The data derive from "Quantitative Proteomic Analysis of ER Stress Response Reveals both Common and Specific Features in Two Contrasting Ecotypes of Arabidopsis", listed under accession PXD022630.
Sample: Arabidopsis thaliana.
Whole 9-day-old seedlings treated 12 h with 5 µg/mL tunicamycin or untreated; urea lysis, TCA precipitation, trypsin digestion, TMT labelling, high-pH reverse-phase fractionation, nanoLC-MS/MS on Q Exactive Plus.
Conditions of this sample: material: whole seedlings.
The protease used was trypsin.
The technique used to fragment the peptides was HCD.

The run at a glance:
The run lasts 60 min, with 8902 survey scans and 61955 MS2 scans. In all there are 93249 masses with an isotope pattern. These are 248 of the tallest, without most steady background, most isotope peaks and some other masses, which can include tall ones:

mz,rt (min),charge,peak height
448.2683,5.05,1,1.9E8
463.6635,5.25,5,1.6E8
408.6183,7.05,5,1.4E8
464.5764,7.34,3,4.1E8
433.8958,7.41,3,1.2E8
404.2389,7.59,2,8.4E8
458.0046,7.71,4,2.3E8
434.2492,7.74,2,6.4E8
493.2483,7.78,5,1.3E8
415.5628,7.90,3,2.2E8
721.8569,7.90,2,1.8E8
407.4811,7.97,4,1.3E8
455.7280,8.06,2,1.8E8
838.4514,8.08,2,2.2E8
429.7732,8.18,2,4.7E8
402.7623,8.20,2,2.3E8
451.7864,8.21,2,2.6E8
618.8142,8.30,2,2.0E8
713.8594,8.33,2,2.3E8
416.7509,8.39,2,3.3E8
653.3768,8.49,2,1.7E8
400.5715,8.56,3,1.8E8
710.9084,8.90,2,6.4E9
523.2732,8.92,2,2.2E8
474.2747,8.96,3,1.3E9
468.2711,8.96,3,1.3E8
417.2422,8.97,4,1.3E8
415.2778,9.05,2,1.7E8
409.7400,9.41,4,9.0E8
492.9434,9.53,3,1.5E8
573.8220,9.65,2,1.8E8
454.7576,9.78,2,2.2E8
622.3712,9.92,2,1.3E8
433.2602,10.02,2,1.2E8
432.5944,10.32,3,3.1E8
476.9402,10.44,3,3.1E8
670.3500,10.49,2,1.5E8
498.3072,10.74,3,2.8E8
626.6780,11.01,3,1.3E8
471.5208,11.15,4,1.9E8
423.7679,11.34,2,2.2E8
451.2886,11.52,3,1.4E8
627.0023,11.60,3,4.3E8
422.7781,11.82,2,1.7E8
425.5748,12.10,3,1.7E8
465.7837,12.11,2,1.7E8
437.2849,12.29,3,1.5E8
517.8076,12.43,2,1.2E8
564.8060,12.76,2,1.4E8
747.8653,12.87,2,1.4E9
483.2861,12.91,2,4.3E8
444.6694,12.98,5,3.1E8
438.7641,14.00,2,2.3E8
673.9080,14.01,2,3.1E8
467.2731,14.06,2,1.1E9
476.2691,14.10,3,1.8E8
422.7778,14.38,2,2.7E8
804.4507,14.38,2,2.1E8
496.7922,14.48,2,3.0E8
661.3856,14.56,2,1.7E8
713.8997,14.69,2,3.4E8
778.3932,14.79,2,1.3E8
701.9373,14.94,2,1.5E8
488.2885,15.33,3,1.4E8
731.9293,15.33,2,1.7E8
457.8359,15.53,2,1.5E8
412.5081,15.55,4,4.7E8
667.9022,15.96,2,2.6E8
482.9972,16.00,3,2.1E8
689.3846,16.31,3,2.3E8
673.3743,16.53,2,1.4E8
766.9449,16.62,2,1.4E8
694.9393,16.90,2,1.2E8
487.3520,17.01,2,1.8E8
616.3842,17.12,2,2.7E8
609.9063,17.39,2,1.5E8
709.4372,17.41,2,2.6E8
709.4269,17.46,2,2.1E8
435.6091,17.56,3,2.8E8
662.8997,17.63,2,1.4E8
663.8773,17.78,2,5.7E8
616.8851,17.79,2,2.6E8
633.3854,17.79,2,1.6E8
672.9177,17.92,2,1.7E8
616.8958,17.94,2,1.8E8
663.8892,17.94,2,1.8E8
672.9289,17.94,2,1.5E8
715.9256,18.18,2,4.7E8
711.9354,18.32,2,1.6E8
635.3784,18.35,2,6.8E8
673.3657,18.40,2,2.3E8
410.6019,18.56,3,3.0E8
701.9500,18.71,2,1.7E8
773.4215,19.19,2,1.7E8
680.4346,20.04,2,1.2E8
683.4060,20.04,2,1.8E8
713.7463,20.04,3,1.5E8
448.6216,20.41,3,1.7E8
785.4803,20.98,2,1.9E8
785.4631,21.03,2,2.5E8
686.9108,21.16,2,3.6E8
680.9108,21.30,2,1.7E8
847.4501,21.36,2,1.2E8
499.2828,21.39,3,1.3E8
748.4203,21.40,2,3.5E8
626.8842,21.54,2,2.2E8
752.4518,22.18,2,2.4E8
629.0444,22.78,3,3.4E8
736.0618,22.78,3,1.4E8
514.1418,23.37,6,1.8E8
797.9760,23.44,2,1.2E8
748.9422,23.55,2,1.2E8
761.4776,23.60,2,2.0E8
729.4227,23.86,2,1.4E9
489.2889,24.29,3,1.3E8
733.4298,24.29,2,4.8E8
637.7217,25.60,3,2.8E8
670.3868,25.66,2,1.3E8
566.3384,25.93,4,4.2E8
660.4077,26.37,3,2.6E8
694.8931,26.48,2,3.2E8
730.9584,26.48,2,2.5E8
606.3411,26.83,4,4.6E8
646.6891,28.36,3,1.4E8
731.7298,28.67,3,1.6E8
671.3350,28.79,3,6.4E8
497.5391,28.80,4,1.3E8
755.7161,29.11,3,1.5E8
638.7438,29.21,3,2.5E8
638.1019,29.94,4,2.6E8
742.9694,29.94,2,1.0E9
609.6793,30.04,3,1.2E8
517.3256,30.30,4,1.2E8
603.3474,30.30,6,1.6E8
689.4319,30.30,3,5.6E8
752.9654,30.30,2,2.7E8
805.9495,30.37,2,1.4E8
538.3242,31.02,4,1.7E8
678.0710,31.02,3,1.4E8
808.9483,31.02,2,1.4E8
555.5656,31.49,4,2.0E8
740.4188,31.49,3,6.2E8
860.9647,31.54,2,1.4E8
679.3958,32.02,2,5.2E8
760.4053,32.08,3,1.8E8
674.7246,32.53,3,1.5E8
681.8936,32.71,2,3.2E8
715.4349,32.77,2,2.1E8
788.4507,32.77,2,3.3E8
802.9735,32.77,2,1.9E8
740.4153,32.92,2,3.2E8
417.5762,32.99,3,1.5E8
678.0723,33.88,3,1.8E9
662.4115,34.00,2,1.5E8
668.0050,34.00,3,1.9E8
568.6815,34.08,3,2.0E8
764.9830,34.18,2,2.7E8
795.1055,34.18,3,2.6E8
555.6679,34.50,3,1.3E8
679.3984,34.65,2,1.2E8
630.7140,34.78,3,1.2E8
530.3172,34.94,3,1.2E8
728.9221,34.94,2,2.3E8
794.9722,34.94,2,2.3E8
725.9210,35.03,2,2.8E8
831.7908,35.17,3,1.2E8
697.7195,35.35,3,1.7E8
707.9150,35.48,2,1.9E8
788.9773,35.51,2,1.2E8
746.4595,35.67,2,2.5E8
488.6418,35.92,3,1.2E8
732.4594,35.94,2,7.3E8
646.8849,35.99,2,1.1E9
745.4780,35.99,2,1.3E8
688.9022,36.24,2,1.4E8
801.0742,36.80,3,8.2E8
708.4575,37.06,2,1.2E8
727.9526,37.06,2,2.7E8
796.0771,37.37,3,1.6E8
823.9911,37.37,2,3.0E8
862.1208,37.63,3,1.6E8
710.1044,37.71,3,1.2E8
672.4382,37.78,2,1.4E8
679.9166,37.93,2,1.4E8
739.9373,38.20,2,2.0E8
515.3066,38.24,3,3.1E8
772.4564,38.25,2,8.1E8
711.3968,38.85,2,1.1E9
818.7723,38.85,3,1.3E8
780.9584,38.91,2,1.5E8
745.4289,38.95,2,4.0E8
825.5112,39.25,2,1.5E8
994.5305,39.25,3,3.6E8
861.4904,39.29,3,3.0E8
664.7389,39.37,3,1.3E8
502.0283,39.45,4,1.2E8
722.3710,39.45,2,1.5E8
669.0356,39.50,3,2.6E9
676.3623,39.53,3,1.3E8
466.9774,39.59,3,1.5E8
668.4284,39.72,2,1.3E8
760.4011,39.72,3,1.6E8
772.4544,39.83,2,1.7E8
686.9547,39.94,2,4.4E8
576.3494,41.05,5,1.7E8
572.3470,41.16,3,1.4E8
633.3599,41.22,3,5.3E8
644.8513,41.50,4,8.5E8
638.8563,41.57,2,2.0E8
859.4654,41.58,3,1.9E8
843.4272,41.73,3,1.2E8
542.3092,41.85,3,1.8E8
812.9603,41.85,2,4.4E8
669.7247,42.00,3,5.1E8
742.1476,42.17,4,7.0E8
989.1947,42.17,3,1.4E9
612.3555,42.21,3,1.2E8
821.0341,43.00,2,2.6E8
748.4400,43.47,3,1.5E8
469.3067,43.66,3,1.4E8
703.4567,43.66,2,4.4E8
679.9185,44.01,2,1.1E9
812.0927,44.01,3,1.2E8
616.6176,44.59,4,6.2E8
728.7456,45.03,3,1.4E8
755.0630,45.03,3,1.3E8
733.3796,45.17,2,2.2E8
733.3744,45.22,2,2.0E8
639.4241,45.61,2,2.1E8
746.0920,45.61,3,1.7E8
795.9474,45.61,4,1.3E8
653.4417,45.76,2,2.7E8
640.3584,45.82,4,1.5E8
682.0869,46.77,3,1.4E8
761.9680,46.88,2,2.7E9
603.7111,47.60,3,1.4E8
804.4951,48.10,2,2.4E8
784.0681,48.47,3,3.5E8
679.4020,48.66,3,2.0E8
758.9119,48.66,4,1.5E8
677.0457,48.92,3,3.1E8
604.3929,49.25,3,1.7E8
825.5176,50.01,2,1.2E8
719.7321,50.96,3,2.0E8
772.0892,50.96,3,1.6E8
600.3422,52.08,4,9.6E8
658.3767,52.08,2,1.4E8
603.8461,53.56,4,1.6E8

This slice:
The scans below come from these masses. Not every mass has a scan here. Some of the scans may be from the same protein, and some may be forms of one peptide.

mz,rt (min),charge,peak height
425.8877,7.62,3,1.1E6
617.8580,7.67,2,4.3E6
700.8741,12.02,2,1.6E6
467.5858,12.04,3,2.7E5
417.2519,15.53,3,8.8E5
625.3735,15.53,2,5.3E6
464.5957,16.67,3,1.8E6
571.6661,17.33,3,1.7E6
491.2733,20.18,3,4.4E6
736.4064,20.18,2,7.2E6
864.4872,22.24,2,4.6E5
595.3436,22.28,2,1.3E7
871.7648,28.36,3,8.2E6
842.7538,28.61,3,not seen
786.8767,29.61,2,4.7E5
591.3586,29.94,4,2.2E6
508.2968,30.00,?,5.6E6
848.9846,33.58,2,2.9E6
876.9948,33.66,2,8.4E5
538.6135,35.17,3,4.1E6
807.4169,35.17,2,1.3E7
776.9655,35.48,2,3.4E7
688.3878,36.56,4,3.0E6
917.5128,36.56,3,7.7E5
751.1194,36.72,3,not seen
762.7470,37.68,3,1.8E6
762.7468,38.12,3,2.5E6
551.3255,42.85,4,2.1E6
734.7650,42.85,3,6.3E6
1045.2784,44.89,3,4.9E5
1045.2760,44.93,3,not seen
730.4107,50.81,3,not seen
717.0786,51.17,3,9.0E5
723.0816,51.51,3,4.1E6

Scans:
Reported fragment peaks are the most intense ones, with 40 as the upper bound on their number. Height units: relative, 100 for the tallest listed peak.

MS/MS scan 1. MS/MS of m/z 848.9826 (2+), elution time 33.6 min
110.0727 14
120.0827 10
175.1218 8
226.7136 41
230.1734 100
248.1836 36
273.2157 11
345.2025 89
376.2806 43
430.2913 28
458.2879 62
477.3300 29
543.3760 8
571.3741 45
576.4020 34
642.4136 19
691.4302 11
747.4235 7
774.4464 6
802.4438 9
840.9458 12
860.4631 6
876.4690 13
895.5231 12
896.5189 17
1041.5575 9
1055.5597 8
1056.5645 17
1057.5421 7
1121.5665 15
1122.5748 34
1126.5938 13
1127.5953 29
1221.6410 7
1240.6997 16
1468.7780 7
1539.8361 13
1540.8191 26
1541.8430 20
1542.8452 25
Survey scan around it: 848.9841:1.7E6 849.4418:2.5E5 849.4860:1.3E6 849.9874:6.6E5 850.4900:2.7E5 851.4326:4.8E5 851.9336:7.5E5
Call: (tmt)-DIIAC(cam)GFDVTK(tmt)
P(correct): 99%
Peaks accounted for:
120.0827	immonium F
230.1734	whole tag
345.2025	b(1)
376.2806	y(1)
430.2913	a(2)
458.2879	b(2)
477.3300	y(2)
543.3760	a(3)
571.3741	b(3)
576.4020	y(3)
642.4136	b(4)
691.4302	y(4)
774.4464	a(5)
802.4438	b(5)
895.5231	y(6)
1055.5597	y(7)
1121.5665	b(8)
1126.5938	y(8)

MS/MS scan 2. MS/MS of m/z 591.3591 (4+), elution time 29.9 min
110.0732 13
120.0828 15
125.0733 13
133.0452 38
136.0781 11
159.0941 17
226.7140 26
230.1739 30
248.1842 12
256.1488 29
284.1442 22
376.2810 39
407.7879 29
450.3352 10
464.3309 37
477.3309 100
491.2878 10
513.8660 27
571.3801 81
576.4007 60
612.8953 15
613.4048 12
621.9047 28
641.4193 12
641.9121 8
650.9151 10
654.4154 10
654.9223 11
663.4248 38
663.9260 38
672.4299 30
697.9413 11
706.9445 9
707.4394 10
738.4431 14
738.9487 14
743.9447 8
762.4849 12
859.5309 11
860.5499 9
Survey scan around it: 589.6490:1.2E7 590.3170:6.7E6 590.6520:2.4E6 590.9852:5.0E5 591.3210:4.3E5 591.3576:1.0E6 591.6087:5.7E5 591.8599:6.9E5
Call: (tmt)-K(tmt)VQIVDTTC(cam)PWVTK(tmt)
P(correct): 99%
Peaks accounted for:
133.0452	immonium C(cam)
159.0941	immonium W
230.1739	whole tag
256.1488	internal PW-CO
284.1442	internal PW
376.2810	y(1)
407.7879	b(3) 2+
464.3309	b(4) 2+
477.3309	y(2)
513.8660	b(5) 2+
571.3801	b(6) 2+
576.4007	y(3)
612.8953	b(7)-H2O 2+
613.4048	b(7)-H2O 2+ 13C
621.9047	b(7) 2+
663.4248	b(8)-H2O 2+
663.9260	b(8)-H2O 2+ 13C
672.4299	b(8) 2+
762.4849	y(4)
859.5309	y(5)

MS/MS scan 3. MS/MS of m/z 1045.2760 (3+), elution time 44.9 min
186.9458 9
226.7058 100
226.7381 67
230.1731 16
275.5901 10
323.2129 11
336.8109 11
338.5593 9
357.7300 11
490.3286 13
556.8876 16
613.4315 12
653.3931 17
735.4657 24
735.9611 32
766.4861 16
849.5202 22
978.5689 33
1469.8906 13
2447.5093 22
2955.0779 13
Call: (tmt)-K(tmt)LTPTLLEDIDESQLPDIYGGK(tmt) via the M+1 peak
P(correct): 85%
Other contenders: another sequence or form, probability 15%
Peaks accounted for:
230.1731	whole tag
490.3286	y(3)
556.8876	b(6) 2+
613.4315	b(7) 2+
653.3931	y(4)
735.4657	b(9) 2+
735.9611	b(9) 2+ 13C
766.4861	y(5)
849.5202	b(11) 2+
978.5689	y(7)

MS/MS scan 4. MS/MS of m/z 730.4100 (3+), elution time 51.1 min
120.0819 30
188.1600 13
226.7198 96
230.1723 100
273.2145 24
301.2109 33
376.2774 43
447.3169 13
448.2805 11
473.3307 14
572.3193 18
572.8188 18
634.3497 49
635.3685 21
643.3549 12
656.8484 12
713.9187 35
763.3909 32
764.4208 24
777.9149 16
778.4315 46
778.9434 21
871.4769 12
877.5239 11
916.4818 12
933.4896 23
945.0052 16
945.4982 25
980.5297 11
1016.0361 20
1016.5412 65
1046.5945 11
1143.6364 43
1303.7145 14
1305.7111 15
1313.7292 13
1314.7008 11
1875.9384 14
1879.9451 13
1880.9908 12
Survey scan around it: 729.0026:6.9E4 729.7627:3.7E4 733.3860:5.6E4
Call: no confident match

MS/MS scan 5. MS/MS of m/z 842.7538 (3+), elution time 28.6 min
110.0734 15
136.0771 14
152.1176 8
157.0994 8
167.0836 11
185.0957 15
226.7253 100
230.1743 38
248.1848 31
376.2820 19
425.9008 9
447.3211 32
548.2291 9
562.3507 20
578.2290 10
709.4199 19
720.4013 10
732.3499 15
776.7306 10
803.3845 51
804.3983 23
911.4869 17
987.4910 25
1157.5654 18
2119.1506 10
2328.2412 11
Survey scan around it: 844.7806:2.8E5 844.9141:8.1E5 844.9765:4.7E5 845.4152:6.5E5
Call: (tmt)-SGDENAPSPSVVMDSDFDAK(tmt)
P(correct): 90%
Peaks accounted for:
230.1743	whole tag
376.2820	y(1)
447.3211	y(2)
562.3507	y(3)
709.4199	y(4)
732.3499	b(5)
803.3845	b(6)
804.3983	b(6) 13C
911.4869	y(6)
987.4910	b(8)
1157.5654	y(8)

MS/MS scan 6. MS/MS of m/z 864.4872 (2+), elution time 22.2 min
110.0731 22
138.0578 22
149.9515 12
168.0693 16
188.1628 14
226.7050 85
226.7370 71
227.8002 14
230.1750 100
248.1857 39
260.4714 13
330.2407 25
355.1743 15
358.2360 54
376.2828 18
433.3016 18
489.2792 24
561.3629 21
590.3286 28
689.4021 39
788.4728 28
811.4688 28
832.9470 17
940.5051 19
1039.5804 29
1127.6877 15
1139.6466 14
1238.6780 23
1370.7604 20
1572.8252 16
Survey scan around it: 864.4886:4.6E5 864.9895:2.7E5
Call: (tmt)-QMTVVESYAGGK(tmt)
P(correct): 99%
Peaks accounted for:
230.1750	whole tag
330.2407	a(1)
358.2360	b(1)
376.2828	y(1)
433.3016	y(2)
489.2792	b(2)
561.3629	y(4)
590.3286	b(3)
689.4021	b(4)
788.4728	b(5)
811.4688	y(6)
940.5051	y(7)
1039.5804	y(8)
1238.6780	b(9)
1370.7604	y(11)

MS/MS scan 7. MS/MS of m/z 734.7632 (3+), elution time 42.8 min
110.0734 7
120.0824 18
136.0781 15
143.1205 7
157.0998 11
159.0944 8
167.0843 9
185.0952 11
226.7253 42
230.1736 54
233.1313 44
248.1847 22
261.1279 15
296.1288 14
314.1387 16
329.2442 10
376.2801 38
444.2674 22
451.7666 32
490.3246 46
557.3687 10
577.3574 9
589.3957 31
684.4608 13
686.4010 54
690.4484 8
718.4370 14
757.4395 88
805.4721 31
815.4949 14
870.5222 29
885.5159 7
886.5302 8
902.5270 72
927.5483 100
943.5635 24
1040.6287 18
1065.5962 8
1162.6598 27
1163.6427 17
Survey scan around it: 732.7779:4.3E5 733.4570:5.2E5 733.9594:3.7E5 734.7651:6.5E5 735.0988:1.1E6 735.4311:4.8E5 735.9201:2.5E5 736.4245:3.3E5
Call: (tmt)-VDLEAIGIPYPSEVNK(tmt)
P(correct): 99%
Peaks accounted for:
136.0781	immonium Y
157.0998	internal PS-CO
167.0843	internal PS-H2O
185.0952	internal PS
230.1736	whole tag
233.1313	internal PY-CO
261.1279	internal PY
296.1288	internal PSE-H2O
314.1387	internal PSE
329.2442	b(1)
376.2801	y(1)
444.2674	b(2)
451.7666	y(6) 2+
490.3246	y(2)
589.3957	y(3)
686.4010	b(4)
718.4370	y(4)
757.4395	b(5)
805.4721	y(5)
870.5222	b(6)
902.5270	y(6)
927.5483	b(7)
1040.6287	b(8)
1065.5962	y(7)

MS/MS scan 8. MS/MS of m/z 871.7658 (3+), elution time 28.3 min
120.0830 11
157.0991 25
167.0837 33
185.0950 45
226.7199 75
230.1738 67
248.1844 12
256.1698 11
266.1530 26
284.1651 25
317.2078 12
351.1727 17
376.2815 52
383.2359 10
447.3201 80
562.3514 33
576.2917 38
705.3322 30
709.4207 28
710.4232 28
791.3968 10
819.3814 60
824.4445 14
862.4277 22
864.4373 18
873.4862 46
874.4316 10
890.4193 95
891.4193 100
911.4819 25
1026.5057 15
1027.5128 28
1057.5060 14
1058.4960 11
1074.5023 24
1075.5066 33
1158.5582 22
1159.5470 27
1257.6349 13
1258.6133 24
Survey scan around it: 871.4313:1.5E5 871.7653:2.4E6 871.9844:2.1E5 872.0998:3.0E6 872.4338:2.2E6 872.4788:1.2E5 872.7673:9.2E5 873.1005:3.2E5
Against scan 5, this peptide measures about 87.04 Da heavier. The peaks in common include that scan's y(1), y(2), y(3), y(4) and y(6). Moved by the same mass: scan 5's b(5) to 819.3814 (b(6) here), b(6) to 890.4193 (b(7) here).
Call: (tmt)-SSGDENAPSPSVVMDSDFDAK(tmt)
P(correct): 99%
Peaks accounted for:
120.0830	immonium F
157.0991	internal PS-CO
167.0837	internal PS-H2O
185.0950	internal PS
230.1738	whole tag
266.1530	internal PSV-H2O
284.1651	internal PSV
317.2078	b(1)
376.2815	y(1)
383.2359	internal PSVV
447.3201	y(2)
562.3514	y(3)
576.2917	b(4)
705.3322	b(5)
709.4207	y(4)
791.3968	a(6)
819.3814	b(6)
824.4445	y(5)
862.4277	y(14) 2+
890.4193	b(7)
891.4193	b(7) 13C
911.4819	y(6)
1026.5057	y(7)
1074.5023	b(9)

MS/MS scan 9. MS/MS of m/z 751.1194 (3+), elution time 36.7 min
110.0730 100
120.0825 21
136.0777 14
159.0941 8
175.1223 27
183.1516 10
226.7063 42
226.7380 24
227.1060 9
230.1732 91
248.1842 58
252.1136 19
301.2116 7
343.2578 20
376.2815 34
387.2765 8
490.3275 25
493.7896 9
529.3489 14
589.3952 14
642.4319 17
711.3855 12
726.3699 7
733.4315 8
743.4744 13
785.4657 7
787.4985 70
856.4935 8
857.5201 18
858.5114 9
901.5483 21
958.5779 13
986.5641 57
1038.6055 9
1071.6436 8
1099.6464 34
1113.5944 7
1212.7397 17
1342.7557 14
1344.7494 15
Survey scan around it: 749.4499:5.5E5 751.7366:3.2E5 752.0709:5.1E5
Call: (tmt)-LWITNEIIHNPTVNK(tmt) via the M+1 peak
P(correct): 99%
Peaks accounted for:
110.0730	immonium H
159.0941	immonium W
230.1732	whole tag
252.1136	internal HN
343.2578	b(1)
376.2815	y(1)
490.3275	y(2)
529.3489	b(2)
589.3952	y(3)
642.4319	b(3)
743.4744	b(4)
787.4985	y(5)
857.5201	b(5)
858.5114	b(5) 13C
901.5483	y(6)
958.5779	a(6)
986.5641	b(6)
1038.6055	y(7)
1071.6436	a(7)
1099.6464	b(7)
1212.7397	b(8)

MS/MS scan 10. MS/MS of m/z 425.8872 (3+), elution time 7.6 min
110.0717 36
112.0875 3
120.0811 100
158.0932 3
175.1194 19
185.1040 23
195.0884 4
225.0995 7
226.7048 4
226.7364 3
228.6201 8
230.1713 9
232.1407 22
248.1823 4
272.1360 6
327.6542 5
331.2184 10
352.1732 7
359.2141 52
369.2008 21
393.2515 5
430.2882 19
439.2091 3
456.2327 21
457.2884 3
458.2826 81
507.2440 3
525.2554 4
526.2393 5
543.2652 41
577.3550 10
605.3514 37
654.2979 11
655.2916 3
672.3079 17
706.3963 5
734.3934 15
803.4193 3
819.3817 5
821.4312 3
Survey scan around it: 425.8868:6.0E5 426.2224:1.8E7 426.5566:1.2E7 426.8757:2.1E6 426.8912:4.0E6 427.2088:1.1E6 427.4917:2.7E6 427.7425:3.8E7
Call: (tmt)-EAESSSSGHR
P(correct): 75%
Other contenders: another sequence or form, probability 25%
Peaks accounted for:
110.0717	immonium H
112.0875	immonium R-NH3
158.0932	y(1)-NH3
175.1194	y(1)
185.1040	y(3) 2+
195.0884	internal GH
228.6201	y(4) 2+
230.1713	whole tag
272.1360	y(5) 2+
331.2184	a(1)
352.1732	y(3)-NH3
359.2141	b(1)
369.2008	y(3)
439.2091	y(4)-NH3
456.2327	y(4)
525.2554	y(5)-H2O
526.2393	y(5)-NH3
543.2652	y(5)
Another precursor seems to contribute: (tmt)-EVFESSHGR (3+, m/z 426.22): y(2) 232.1407, b(2) 458.2826, b(3) 605.3514, y(6) 672.3079, b(4) 734.3934, y(7) 819.3817, b(5) 821.4312

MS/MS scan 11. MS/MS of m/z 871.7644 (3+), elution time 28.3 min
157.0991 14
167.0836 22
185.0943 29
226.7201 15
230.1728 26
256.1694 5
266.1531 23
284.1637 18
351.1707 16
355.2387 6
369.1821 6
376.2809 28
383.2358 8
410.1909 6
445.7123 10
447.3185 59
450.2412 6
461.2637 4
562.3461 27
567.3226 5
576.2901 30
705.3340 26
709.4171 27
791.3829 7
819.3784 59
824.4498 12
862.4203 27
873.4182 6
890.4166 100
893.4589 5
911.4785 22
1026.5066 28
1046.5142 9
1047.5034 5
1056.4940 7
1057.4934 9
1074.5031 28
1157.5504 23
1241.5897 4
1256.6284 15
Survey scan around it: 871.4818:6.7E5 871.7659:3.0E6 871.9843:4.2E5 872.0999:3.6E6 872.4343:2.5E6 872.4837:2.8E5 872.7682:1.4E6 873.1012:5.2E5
Same precursor as scan 8 and at about the same time. Shared peaks include scan 8's b(9), y(1), y(2), y(3), y(4), y(5), y(6) and y(7).
Call: (tmt)-SSGDENAPSPSVVMDSDFDAK(tmt)
P(correct): 99%
Peaks accounted for:
157.0991	internal PS-CO
167.0836	internal PS-H2O
185.0943	internal PS
230.1728	whole tag
266.1531	internal PSV-H2O
284.1637	internal PSV
369.1821	internal PSPS
376.2809	y(1)
383.2358	internal PSVV
447.3185	y(2)
461.2637	b(3)
562.3461	y(3)
567.3226	internal PSPSVV
576.2901	b(4)
705.3340	b(5)
709.4171	y(4)
791.3829	a(6)
819.3784	b(6)
824.4498	y(5)
862.4203	a(7)
890.4166	b(7)
911.4785	y(6)
1026.5066	y(7)
1046.5142	a(9)
1047.5034	a(9) 13C
1056.4940	b(9)-H2O
1057.4934	b(9)-H2O 13C
1074.5031	b(9)
1157.5504	y(8)
1256.6284	y(9)

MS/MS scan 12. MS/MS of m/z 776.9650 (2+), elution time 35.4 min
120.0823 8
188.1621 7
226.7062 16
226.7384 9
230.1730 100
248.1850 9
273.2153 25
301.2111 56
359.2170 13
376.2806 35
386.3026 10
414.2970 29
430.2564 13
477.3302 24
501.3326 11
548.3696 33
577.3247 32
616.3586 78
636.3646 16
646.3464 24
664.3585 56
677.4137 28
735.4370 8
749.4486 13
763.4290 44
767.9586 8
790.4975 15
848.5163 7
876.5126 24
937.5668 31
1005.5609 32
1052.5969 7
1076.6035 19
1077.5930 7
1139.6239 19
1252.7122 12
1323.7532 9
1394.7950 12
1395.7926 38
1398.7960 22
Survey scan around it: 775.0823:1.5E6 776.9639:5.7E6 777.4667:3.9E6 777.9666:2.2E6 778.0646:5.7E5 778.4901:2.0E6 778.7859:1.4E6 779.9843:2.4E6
Call: (tmt)-ALSDFIEATK(tmt)
P(correct): 99%
Peaks accounted for:
120.0823	immonium F
230.1730	whole tag
273.2153	a(1)
301.2111	b(1)
376.2806	y(1)
386.3026	a(2)
414.2970	b(2)
477.3302	y(2)
501.3326	b(3)
548.3696	y(3)
616.3586	b(4)
677.4137	y(4)
735.4370	a(5)
763.4290	b(5)
767.9586	precursor-H2O 2+
790.4975	y(5)
848.5163	a(6)
876.5126	b(6)
937.5668	y(6)
1005.5609	b(7)
1052.5969	y(7)
1076.6035	b(8)
1077.5930	b(8) 13C
1139.6239	y(8)
1252.7122	y(9)

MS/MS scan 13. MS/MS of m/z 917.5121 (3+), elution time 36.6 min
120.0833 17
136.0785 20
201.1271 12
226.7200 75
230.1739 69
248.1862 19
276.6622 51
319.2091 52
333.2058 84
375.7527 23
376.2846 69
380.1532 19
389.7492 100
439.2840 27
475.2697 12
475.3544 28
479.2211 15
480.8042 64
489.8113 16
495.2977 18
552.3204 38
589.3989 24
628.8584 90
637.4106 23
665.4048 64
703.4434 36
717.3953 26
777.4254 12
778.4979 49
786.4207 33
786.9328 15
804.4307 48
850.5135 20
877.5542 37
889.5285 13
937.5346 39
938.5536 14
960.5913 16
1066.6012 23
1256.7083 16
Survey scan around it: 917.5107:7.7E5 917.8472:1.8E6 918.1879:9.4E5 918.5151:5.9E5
Call: (tmt)-GAHGIIVTYDVTDLESFNNVK(tmt)
P(correct): 99%
Peaks accounted for:
120.0833	immonium F
136.0785	immonium Y
201.1271	internal VT
230.1739	whole tag
276.6622	b(4) 2+
333.2058	b(5) 2+
376.2846	y(1)
380.1532	internal TYD
389.7492	b(6) 2+
439.2840	b(7) 2+
475.3544	y(2)
479.2211	internal VTYD
480.8042	b(8)-H2O 2+
489.8113	b(8) 2+
495.2977	b(3)
552.3204	b(4)
589.3989	y(3)
628.8584	b(10) 2+
637.4106	a(5)
665.4048	b(5)
703.4434	y(4)
777.4254	b(13)-H2O 2+
778.4979	b(6)
786.4207	b(13) 2+
786.9328	b(13) 2+ 13C
850.5135	y(5)
877.5542	b(7)
960.5913	b(8)-H2O
1066.6012	y(7)
1256.7083	b(10)

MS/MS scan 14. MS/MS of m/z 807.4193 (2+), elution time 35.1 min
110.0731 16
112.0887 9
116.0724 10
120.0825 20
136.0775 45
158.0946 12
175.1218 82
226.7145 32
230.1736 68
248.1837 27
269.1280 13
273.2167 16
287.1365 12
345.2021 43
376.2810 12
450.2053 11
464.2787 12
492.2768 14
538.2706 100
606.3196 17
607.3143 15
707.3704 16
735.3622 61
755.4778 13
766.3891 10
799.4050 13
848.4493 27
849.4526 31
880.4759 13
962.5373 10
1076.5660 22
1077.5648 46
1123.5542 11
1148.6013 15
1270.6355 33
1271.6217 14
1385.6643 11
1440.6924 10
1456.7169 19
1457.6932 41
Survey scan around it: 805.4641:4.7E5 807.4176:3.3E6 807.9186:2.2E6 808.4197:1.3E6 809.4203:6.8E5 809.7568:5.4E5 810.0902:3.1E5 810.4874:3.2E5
Call: (tmt)-DFNEILDAYER
P(correct): 99%
Peaks accounted for:
112.0887	immonium R-NH3
120.0825	immonium F
136.0775	immonium Y
158.0946	y(1)-NH3
175.1218	y(1)
230.1736	whole tag
287.1365	y(2)-NH3
345.2021	b(1)
450.2053	y(3)-NH3
464.2787	a(2)
492.2768	b(2)
538.2706	y(4)
606.3196	b(3)
707.3704	a(4)
735.3622	b(4)
766.3891	y(6)
848.4493	b(5)
1076.5660	b(7)

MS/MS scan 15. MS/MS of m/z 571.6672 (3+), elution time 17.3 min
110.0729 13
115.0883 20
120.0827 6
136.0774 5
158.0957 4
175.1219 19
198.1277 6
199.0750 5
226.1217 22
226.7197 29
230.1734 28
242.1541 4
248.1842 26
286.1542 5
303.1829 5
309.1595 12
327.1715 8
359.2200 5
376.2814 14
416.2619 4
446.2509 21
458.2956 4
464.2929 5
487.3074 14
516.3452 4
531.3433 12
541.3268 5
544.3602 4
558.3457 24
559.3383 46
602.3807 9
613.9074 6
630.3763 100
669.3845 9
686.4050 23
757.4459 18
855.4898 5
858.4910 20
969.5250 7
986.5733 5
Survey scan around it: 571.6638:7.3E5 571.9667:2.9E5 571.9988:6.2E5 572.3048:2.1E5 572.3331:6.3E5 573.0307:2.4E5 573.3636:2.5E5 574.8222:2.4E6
Call: (tmt)-ESLAPQTAQAALQR
P(correct): 99%
Peaks accounted for:
158.0957	y(1)-NH3
175.1219	y(1)
198.1277	internal PQ-CO
226.1217	internal PQ
230.1734	whole tag
242.1541	internal LQ
286.1542	y(2)-NH3
303.1829	y(2)
309.1595	internal PQT-H2O
327.1715	internal PQT
359.2200	b(1)
446.2509	b(2)
487.3074	y(4)
531.3433	a(3)
541.3268	b(3)-H2O
558.3457	y(5)
559.3383	b(3)
602.3807	a(4)
630.3763	b(4)
669.3845	y(6)-NH3
686.4050	y(6)
757.4459	y(7)
855.4898	b(6)
858.4910	y(8)
969.5250	y(9)-NH3

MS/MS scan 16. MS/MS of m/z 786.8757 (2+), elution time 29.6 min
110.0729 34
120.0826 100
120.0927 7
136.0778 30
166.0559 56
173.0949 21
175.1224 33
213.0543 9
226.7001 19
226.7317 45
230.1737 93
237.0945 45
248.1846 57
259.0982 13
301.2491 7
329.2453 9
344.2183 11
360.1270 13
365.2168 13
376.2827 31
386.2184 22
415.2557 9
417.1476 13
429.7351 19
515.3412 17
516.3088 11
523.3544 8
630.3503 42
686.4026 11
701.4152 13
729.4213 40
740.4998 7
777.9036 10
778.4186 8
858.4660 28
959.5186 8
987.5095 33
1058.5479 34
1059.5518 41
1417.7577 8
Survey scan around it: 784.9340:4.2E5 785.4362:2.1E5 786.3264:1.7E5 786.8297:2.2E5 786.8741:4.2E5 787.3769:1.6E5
Call: (tmt)-NATNVEEAFMAM(ox)
P(correct): 98%
Peaks accounted for:
120.0826	immonium F
166.0559	y(1)
173.0949	y(2)-CH4SO
230.1737	whole tag
237.0945	y(2)
344.2183	b(1)
415.2557	b(2)
516.3088	b(3)
630.3503	b(4)
701.4152	a(5)
729.4213	b(5)
858.4660	b(6)
959.5186	a(7)
987.5095	b(7)
1058.5479	b(8)
1059.5518	b(8) 13C

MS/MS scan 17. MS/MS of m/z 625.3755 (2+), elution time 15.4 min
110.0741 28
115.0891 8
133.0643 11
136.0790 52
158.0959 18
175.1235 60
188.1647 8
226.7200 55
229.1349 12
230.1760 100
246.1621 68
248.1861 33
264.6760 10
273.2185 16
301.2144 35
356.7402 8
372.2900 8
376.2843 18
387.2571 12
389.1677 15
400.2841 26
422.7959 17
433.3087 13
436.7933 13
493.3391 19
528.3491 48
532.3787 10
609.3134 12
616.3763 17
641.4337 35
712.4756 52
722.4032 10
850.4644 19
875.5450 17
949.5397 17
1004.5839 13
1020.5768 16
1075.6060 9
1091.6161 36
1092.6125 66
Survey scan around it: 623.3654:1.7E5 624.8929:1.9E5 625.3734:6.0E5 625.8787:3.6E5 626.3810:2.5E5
Call: (tmt)-AVQIAYEAR
P(correct): 90%
Peaks accounted for:
136.0790	immonium Y
158.0959	y(1)-NH3
175.1235	y(1)
229.1349	y(2)-NH3
230.1760	whole tag
246.1621	y(2)
273.2185	a(1)
301.2144	b(1)
372.2900	a(2)
400.2841	b(2)
528.3491	b(3)
609.3134	y(5)
616.3763	precursor-H2O 2+
641.4337	b(4)
712.4756	b(5)
722.4032	y(6)
850.4644	y(7)
875.5450	b(6)
949.5397	y(8)
1004.5839	b(7)

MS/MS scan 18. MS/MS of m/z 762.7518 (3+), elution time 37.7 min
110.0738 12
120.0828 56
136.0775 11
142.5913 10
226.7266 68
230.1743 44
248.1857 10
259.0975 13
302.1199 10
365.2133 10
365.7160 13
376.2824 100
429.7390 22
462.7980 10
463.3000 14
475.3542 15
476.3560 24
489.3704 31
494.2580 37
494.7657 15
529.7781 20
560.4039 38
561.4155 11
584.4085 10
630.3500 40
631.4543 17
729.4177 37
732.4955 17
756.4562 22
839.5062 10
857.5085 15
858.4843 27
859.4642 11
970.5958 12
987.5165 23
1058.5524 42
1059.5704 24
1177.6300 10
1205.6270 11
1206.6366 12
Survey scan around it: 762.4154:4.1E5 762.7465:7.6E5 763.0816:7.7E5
Compared with scan 16, this peptide measures about 713.50 Da heavier. Recurring here: that scan's b(4), b(5), b(7) and b(8).
Call: (tmt)-NATNVEEAFMAM(ox)TAAIK(tmt)
P(correct): 70%
Other contenders: (tmt)-NATNVEEAFM(ox)AMTAAIK(tmt), probability 30%
The doubt is over which residue is modified.
Peaks accounted for (first sequence):
120.0828	immonium F
230.1743	whole tag
259.0975	internal EE
376.2824	y(1)
489.3704	y(2)
560.4039	y(3)
561.4155	y(3) 13C
630.3500	b(4)
631.4543	y(4)
729.4177	b(5)
732.4955	y(5)
987.5165	b(7)
1058.5524	b(8)
1059.5704	b(8) 13C
1177.6300	a(9)
1205.6270	b(9)
1206.6366	b(9) 13C

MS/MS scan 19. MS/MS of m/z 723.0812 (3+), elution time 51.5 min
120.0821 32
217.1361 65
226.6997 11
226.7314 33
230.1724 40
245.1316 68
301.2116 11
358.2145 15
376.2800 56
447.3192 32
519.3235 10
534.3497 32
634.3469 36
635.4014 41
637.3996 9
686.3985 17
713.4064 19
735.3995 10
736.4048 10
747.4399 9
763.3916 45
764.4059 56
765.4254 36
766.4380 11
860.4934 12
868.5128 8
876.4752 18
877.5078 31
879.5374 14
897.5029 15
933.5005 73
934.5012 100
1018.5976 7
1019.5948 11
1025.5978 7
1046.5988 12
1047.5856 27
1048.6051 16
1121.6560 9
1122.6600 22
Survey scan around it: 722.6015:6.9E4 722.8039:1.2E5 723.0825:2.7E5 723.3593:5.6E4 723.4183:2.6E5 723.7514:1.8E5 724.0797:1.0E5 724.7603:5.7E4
Call: (tmt)-AFADELGIPFLETSAK(tmt)
P(correct): 99%
Peaks accounted for:
120.0821	immonium F
217.1361	internal PF-CO
230.1724	whole tag
245.1316	internal PF
301.2116	b(1)
358.2145	internal IPF
376.2800	y(1)
447.3192	y(2)
519.3235	b(3)
534.3497	y(3)
634.3469	b(4)
635.4014	y(4)
735.3995	a(5)
763.3916	b(5)
860.4934	y(14) 2+
876.4752	b(6)
933.5005	b(7)
1018.5976	a(8)
1046.5988	b(8)
1121.6560	y(8)

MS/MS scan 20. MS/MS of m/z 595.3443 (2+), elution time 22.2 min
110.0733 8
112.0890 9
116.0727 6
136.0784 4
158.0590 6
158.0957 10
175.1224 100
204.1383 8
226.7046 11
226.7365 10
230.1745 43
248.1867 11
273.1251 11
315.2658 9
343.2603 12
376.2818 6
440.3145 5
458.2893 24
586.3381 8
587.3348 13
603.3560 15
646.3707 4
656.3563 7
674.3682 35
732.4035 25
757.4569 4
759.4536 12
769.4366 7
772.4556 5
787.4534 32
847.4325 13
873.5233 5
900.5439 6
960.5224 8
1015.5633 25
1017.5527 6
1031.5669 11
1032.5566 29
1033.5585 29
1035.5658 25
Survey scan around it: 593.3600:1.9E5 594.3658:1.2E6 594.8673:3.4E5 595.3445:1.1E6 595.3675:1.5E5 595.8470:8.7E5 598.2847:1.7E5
Call: (tmt)-LDESLIDR
P(correct): 50%
Other contenders: (tmt)-IDESLIDR, probability 50%
Mass alone cannot separate the I and L versions.
Peaks accounted for (first sequence):
112.0890	immonium R-NH3
158.0957	y(1)-NH3
175.1224	y(1)
230.1745	whole tag
273.1251	y(2)-NH3
315.2658	a(1)
343.2603	b(1)
458.2893	b(2)
586.3381	precursor-H2O 2+
587.3348	b(3)
603.3560	y(5)
646.3707	a(4)
656.3563	b(4)-H2O
674.3682	b(4)
732.4035	y(6)
759.4536	a(5)
769.4366	b(5)-H2O
787.4534	b(5)
847.4325	y(7)
900.5439	b(6)
1015.5633	b(7)

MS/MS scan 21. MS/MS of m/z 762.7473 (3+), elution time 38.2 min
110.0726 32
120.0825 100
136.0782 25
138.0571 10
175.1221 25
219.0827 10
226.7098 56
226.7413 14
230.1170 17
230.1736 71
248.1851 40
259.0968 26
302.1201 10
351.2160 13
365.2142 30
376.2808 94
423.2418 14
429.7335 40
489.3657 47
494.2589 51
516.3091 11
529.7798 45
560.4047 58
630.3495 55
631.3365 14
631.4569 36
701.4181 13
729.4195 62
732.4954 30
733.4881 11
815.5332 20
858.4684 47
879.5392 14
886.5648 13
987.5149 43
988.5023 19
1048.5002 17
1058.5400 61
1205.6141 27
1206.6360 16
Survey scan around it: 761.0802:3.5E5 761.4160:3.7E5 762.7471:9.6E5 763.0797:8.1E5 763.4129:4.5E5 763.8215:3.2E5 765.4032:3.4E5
Relative to scan 16, the neutral mass is about 713.48 Da heavier. Recurring here: that scan's b(3), b(4), b(5), b(6), b(7) and b(8). Shifted by that mass: that scan's y(1) to 879.5392 (y(6) here).
Call: (tmt)-NATNVEEAFMAM(ox)TAAIK(tmt)
P(correct): 95%
Peaks accounted for:
120.0825	immonium F
219.0827	internal AM(ox)
230.1736	whole tag
259.0968	internal EE
376.2808	y(1)
489.3657	y(2)
516.3091	b(3)
560.4047	y(3)
630.3495	b(4)
631.4569	y(4)
701.4181	a(5)
729.4195	b(5)
732.4954	y(5)
733.4881	y(5) 13C
815.5332	y(6)-CH4SO
858.4684	b(6)
879.5392	y(6)
886.5648	y(7)-CH4SO
987.5149	b(7)
988.5023	b(7) 13C
1058.5400	b(8)
1205.6141	b(9)
1206.6360	b(9) 13C

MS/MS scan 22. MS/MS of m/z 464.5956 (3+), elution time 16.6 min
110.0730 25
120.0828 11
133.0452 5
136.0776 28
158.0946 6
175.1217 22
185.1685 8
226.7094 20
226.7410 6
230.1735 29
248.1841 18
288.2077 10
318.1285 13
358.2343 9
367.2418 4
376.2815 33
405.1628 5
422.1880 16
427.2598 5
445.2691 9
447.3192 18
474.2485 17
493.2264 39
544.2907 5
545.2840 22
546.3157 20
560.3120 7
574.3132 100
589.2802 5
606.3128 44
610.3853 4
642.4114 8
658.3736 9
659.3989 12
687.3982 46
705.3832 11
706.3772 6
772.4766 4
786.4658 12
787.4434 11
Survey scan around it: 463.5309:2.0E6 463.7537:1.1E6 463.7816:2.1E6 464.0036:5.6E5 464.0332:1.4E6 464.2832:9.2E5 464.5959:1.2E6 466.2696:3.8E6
Call: (tmt)-GASEIVLASC(cam)R
P(correct): 99%
Peaks accounted for:
133.0452	immonium C(cam)
158.0946	y(1)-NH3
175.1217	y(1)
230.1735	whole tag
318.1285	y(2)-NH3
358.2343	b(2)
405.1628	y(3)-NH3
422.1880	y(3)
427.2598	b(3)-H2O
445.2691	b(3)
493.2264	y(4)
544.2907	y(10)-H2O 2+
546.3157	a(4)
574.3132	b(4)
589.2802	y(5)-NH3
606.3128	y(5)
659.3989	a(5)
687.3982	b(5)
705.3832	y(6)
706.3772	y(6) 13C
786.4658	b(6)

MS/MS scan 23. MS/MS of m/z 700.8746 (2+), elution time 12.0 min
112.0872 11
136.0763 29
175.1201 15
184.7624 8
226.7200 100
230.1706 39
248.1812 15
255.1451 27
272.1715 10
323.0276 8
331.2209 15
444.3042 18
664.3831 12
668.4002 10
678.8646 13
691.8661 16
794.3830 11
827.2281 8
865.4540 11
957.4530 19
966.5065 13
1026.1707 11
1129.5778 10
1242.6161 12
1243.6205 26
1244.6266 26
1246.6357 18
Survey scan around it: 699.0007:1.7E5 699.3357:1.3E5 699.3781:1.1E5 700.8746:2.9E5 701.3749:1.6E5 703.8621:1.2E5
Call: (tmt)-TIYGSNTYPR
P(correct): 90%
Peaks accounted for:
112.0872	immonium R-NH3
136.0763	immonium Y
175.1201	y(1)
230.1706	whole tag
255.1451	y(2)-NH3
272.1715	y(2)
331.2209	b(1)
444.3042	b(2)
664.3831	b(4)
691.8661	precursor-H2O 2+
794.3830	y(7)
865.4540	b(6)
957.4530	y(8)
966.5065	b(7)
1129.5778	b(8)

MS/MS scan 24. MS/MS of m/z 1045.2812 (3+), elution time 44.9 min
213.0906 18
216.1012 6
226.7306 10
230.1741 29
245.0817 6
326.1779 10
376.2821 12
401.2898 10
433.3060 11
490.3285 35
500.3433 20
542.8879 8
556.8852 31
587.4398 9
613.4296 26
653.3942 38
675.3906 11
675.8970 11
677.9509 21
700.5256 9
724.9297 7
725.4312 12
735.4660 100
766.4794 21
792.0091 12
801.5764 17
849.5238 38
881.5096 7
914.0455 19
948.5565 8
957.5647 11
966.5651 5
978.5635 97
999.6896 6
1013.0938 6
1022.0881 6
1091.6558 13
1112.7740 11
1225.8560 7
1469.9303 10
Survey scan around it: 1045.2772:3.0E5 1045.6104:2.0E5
Call: (tmt)-K(tmt)LTPTLLEDIDESQLPDIYGGK(tmt) via the M+1 peak
P(correct): 95%
Other contenders: (tmt)-K(tmt)LTPTLLEDIDESQ(deam)LPDIYGGK(tmt), probability 5%
The 1 Da shift has two readings: isotope or deamidation.
Peaks accounted for (first sequence):
213.0906	internal PD
216.1012	internal SQ
230.1741	whole tag
245.0817	internal ED
326.1779	internal LPD
376.2821	y(1)
401.2898	b(3) 2+
433.3060	y(2)
490.3285	y(3)
500.3433	b(5) 2+
556.8852	b(6) 2+
587.4398	b(1)
613.4296	b(7) 2+
653.3942	y(4)
677.9509	b(8) 2+
700.5256	b(2)
735.4660	b(9) 2+
766.4794	y(5)
792.0091	b(10) 2+
801.5764	b(3)
849.5238	b(11) 2+
881.5096	y(6)
914.0455	b(12) 2+
948.5565	b(13)-H2O 2+
957.5647	b(13) 2+
978.5635	y(7)
1091.6558	y(8)
1112.7740	b(6)
1225.8560	b(7)
1469.9303	b(9)

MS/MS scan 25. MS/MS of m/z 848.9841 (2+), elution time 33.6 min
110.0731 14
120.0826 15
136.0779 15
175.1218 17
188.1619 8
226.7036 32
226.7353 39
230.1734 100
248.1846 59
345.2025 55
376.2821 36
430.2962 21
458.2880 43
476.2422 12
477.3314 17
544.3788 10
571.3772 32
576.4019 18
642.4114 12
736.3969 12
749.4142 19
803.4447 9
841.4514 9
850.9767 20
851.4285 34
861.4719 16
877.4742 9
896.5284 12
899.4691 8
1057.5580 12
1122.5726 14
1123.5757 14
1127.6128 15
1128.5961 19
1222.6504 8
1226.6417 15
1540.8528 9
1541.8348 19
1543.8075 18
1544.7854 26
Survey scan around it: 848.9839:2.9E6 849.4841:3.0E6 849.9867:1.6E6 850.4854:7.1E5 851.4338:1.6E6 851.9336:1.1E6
Same precursor as scan 1 and at about the same time. The peaks in common include scan 1's b(1), b(2), b(3), b(4), y(1), y(2) and y(3).
Call: (tmt)-DIIAC(cam)GFDVTK(tmt)
P(correct): 99%
Peaks accounted for:
120.0826	immonium F
230.1734	whole tag
345.2025	b(1)
376.2821	y(1)
430.2962	a(2)
458.2880	b(2)
477.3314	y(2)
571.3772	b(3)
576.4019	y(3)
642.4114	b(4)
841.4514	b(6)-H2O
1222.6504	y(9)-NH3

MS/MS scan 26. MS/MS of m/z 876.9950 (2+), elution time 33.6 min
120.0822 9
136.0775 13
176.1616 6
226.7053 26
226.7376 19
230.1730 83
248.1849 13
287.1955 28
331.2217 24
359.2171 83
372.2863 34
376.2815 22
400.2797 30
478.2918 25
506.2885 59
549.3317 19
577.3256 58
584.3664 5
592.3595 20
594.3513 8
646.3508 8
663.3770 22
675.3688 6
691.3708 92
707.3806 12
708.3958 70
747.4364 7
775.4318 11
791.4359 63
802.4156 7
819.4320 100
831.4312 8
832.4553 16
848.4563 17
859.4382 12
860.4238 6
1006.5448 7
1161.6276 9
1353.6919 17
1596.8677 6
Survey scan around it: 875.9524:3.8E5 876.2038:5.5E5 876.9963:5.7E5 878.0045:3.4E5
Call: (tmt)-GIPSYWIDSEK(tmt)
P(correct): 99%
Peaks accounted for:
136.0775	immonium Y
230.1730	whole tag
287.1955	b(1)
372.2863	a(2)
376.2815	y(1)
400.2797	b(2)
584.3664	b(4)
592.3595	y(3)
707.3806	y(4)
747.4364	b(5)
1006.5448	y(6)
1161.6276	b(8)
1353.6919	y(9)

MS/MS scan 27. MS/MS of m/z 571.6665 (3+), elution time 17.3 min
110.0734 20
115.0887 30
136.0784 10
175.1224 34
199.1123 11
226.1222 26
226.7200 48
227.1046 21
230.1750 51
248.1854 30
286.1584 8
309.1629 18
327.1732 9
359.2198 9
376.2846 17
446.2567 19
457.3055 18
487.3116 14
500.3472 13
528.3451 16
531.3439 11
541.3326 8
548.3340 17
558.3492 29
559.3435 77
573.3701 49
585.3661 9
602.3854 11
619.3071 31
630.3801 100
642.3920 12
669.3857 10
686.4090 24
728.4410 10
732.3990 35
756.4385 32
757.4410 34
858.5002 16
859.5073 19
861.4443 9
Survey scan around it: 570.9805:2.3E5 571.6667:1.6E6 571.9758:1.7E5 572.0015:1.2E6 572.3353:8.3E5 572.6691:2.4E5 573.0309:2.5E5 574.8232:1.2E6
The same precursor as scan 15 and at about the same time. Recurring here: scan 15's b(3), b(4), y(1), y(4), y(5), y(6), y(7) and y(8).
Call: (tmt)-ESLAPQTAQAALQR
P(correct): 99%
Peaks accounted for:
175.1224	y(1)
226.1222	internal PQ
230.1750	whole tag
286.1584	y(2)-NH3
309.1629	internal PQT-H2O
327.1732	internal PQT
359.2198	b(1)
446.2567	b(2)
487.3116	y(4)
531.3439	a(3)
541.3326	b(3)-H2O
558.3492	y(5)
559.3435	b(3)
602.3854	a(4)
630.3801	b(4)
669.3857	y(6)-NH3
686.4090	y(6)
757.4410	y(7)
858.5002	y(8)

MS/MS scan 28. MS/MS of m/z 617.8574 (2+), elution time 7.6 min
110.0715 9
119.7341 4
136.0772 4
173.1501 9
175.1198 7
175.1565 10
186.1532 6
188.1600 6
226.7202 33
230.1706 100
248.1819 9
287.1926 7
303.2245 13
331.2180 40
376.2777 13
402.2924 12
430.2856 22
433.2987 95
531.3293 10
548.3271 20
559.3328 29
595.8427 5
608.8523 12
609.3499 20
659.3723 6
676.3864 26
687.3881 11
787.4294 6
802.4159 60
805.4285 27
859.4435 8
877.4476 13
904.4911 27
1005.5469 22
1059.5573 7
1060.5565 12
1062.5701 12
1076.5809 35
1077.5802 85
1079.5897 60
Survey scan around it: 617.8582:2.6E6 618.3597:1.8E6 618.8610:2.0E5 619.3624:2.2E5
Call: (tmt)-TVEQDGK(tmt)
P(correct): 90%
Peaks accounted for:
230.1706	whole tag
303.2245	a(1)
331.2180	b(1)
376.2777	y(1)
402.2924	a(2)
430.2856	b(2)
433.2987	y(2)
531.3293	a(3)
548.3271	y(3)
559.3328	b(3)
608.8523	precursor-H2O 2+
609.3499	precursor-NH3 2+
676.3864	y(4)
687.3881	b(4)
787.4294	y(5)-H2O
802.4159	b(5)
805.4285	y(5)
859.4435	b(6)
904.4911	y(6)

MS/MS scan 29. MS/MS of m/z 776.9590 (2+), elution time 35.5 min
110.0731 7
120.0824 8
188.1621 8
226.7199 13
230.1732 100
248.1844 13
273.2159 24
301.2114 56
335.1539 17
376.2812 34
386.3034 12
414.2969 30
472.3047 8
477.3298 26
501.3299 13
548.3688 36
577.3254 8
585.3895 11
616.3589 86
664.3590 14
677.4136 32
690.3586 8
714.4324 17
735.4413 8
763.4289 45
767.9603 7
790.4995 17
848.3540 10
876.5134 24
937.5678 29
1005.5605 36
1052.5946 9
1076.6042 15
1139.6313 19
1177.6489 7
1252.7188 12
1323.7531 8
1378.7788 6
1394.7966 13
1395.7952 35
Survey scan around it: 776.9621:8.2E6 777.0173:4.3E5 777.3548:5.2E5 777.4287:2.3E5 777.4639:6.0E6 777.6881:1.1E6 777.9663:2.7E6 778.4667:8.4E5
The same precursor as scan 12 and at about the same time. Recurring here: scan 12's y(2), y(3), y(4), y(5), y(6), y(7), y(8) and y(9).
Call: (tmt)-ALSDFIEATK(tmt)
P(correct): 99%
Peaks accounted for:
120.0824	immonium F
230.1732	whole tag
273.2159	a(1)
301.2114	b(1)
376.2812	y(1)
386.3034	a(2)
414.2969	b(2)
477.3298	y(2)
501.3299	b(3)
548.3688	y(3)
616.3589	b(4)
677.4136	y(4)
735.4413	a(5)
763.4289	b(5)
767.9603	precursor-H2O 2+
790.4995	y(5)
876.5134	b(6)
937.5678	y(6)
1005.5605	b(7)
1052.5946	y(7)
1076.6042	b(8)
1139.6313	y(8)
1177.6489	b(9)
1252.7188	y(9)

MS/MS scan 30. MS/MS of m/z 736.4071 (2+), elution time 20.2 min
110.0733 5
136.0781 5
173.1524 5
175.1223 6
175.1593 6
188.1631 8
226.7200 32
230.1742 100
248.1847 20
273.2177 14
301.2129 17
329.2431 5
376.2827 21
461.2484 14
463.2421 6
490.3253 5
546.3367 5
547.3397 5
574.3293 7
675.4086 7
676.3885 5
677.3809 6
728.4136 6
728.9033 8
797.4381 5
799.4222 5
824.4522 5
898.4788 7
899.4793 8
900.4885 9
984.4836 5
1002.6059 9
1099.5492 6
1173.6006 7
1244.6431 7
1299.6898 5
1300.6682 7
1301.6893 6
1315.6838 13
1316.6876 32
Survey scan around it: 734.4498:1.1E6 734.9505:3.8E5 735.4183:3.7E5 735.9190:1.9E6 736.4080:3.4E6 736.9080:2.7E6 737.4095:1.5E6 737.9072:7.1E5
Call: (tmt)-AC(cam)ITFC(cam)NK(tmt)
P(correct): 99%
Peaks accounted for:
230.1742	whole tag
273.2177	a(1)
301.2129	b(1)
376.2827	y(1)
461.2484	b(2)
490.3253	y(2)
546.3367	a(3)
574.3293	b(3)
797.4381	y(4)
898.4788	y(5)
899.4793	y(5) 13C

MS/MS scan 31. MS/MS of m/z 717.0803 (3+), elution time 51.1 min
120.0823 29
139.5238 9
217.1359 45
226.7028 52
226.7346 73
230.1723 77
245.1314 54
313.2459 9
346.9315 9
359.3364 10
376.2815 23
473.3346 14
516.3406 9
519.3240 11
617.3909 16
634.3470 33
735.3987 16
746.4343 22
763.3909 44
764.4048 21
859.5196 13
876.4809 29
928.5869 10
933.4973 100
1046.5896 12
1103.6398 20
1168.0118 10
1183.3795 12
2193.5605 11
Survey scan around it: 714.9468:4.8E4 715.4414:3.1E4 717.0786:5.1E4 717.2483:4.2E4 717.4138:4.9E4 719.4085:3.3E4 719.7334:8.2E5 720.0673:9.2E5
Compared with scan 19, this peptide measures about 18.00 Da lighter. Recurring here: scan 19's b(3), b(4), b(5), b(6), b(7), b(8) and y(1). Shifted by that mass: scan 19's y(3) to 516.3406, y(4) to 617.3909, y(8) to 1103.6398.
Call: (tmt)-AFADELGIPFLETS(-h2o)AK(tmt)
P(correct): 65%
Other contenders: (tmt)-AFADELGIPFLET(-h2o)SAK(tmt), probability 20%
The doubt is over which residue is modified.
Peaks accounted for (first sequence):
120.0823	immonium F
217.1359	internal PF-CO
230.1723	whole tag
245.1314	internal PF
376.2815	y(1)
516.3406	y(3)
519.3240	b(3)
617.3909	y(4)
634.3470	b(4)
735.3987	a(5)
746.4343	y(5)
763.3909	b(5)
764.4048	b(5) 13C
859.5196	y(6)
876.4809	b(6)
933.4973	b(7)
1046.5896	b(8)
1103.6398	y(8)

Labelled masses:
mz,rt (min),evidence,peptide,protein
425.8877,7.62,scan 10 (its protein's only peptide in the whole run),(tmt)-EAESSSSGHR (uncertain),"Uncharacterized protein (Q5XV41), if the peptide is right (rests on one peptide)"
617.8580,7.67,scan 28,(tmt)-TVEQDGK(tmt),RABD2B (or a close relative)
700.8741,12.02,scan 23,(tmt)-TIYGSNTYPR,ACA8
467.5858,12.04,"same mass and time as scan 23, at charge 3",(tmt)-TIYGSNTYPR,ACA8
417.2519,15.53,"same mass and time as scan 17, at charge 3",(tmt)-AVQIAYEAR,ISPH
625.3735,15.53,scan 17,(tmt)-AVQIAYEAR,ISPH
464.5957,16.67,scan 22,(tmt)-GASEIVLASC(cam)R,ACA8
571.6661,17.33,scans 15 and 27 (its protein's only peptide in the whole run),(tmt)-ESLAPQTAQAALQR,At5g56730 (rests on one peptide)
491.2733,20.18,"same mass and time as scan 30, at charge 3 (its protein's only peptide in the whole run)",(tmt)-AC(cam)ITFC(cam)NK(tmt),GASA4 (rests on one peptide)
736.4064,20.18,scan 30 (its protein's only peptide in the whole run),(tmt)-AC(cam)ITFC(cam)NK(tmt),GASA4 (rests on one peptide)
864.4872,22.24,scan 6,(tmt)-QMTVVESYAGGK(tmt),ACA8
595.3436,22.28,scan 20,(tmt)-LDESLIDR (I or L uncertain),At3g04600 (or a close relative)
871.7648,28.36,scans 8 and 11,(tmt)-SSGDENAPSPSVVMDSDFDAK(tmt),ISPH
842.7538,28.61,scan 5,(tmt)-SGDENAPSPSVVMDSDFDAK(tmt),ISPH
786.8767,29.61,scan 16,(tmt)-NATNVEEAFMAM(ox),RABD2B (or a close relative)
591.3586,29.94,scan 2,(tmt)-K(tmt)VQIVDTTC(cam)PWVTK(tmt),ISPH
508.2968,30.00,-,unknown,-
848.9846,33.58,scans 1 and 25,(tmt)-DIIAC(cam)GFDVTK(tmt),At3g04600
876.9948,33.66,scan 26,(tmt)-GIPSYWIDSEK(tmt),ISPH
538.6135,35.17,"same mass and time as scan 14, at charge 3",(tmt)-DFNEILDAYER,At3g04600
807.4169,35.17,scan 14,(tmt)-DFNEILDAYER,At3g04600
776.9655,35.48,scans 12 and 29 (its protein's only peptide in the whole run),(tmt)-ALSDFIEATK(tmt),UGT75B1 (rests on one peptide)
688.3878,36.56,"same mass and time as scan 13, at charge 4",(tmt)-GAHGIIVTYDVTDLESFNNVK(tmt),RABD2B (or a close relative)
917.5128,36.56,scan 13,(tmt)-GAHGIIVTYDVTDLESFNNVK(tmt),RABD2B (or a close relative)
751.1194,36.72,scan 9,(tmt)-LWITNEIIHNPTVNK(tmt) via the M+1 peak,ISPH
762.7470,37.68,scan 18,(tmt)-NATNVEEAFMAM(ox)TAAIK(tmt) (site uncertain),RABD2B (or a close relative)
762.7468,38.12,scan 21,(tmt)-NATNVEEAFMAM(ox)TAAIK(tmt),RABD2B (or a close relative)
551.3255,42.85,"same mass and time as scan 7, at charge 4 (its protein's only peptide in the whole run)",(tmt)-VDLEAIGIPYPSEVNK(tmt),UNI (or a close relative) (rests on one peptide)
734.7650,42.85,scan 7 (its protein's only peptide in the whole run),(tmt)-VDLEAIGIPYPSEVNK(tmt),UNI (or a close relative) (rests on one peptide)
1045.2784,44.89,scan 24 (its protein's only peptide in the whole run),(tmt)-K(tmt)LTPTLLEDIDESQLPDIYGGK(tmt) via the M+1 peak,CRAL-TRIO domain-containing protein (A0A178W2W3) (rests on one peptide)
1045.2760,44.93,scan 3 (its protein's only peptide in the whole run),(tmt)-K(tmt)LTPTLLEDIDESQLPDIYGGK(tmt) via the M+1 peak,CRAL-TRIO domain-containing protein (A0A178W2W3) (rests on one peptide)
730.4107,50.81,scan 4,unknown,-
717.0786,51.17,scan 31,(tmt)-AFADELGIPFLETS(-h2o)AK(tmt) (site uncertain),RABD2B (or a close relative)
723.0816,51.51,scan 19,(tmt)-AFADELGIPFLETSAK(tmt),RABD2B (or a close relative)

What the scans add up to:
- Scans 1, 14, 20 and 25: 3 peptides of Tryptophan--tRNA ligase, cytoplasmic (At3g04600, Q9SR15). These scans cover residues 45-52, 75-85 and 154-164 of its 402 residues. 1 of the peptides could also come from a close relative.
- Scans 2, 5, 8, 9, 11, 17 and 26: 6 peptides of 4-hydroxy-3-methylbut-2-enyl diphosphate reductase, chloroplastic (ISPH, Q94B35). These scans cover residues 40-60, 128-136, 144-158, 205-218 and 393-403 of its 466 residues.
- Scans 6, 22 and 23: 3 peptides of Calcium-transporting ATPase 8, plasma membrane-type (ACA8, Q9LF79). These scans cover residues 166-175, 491-502 and 599-609 of its 1074 residues.
- Scans 13, 16, 18, 19, 21, 28 and 31: 5 peptides of Ras-related protein RABD2b (RABD2B, Q9FPJ4). These scans cover residues 49-55, 80-100 and 138-170 of its 202 residues. Each could also come from a close relative.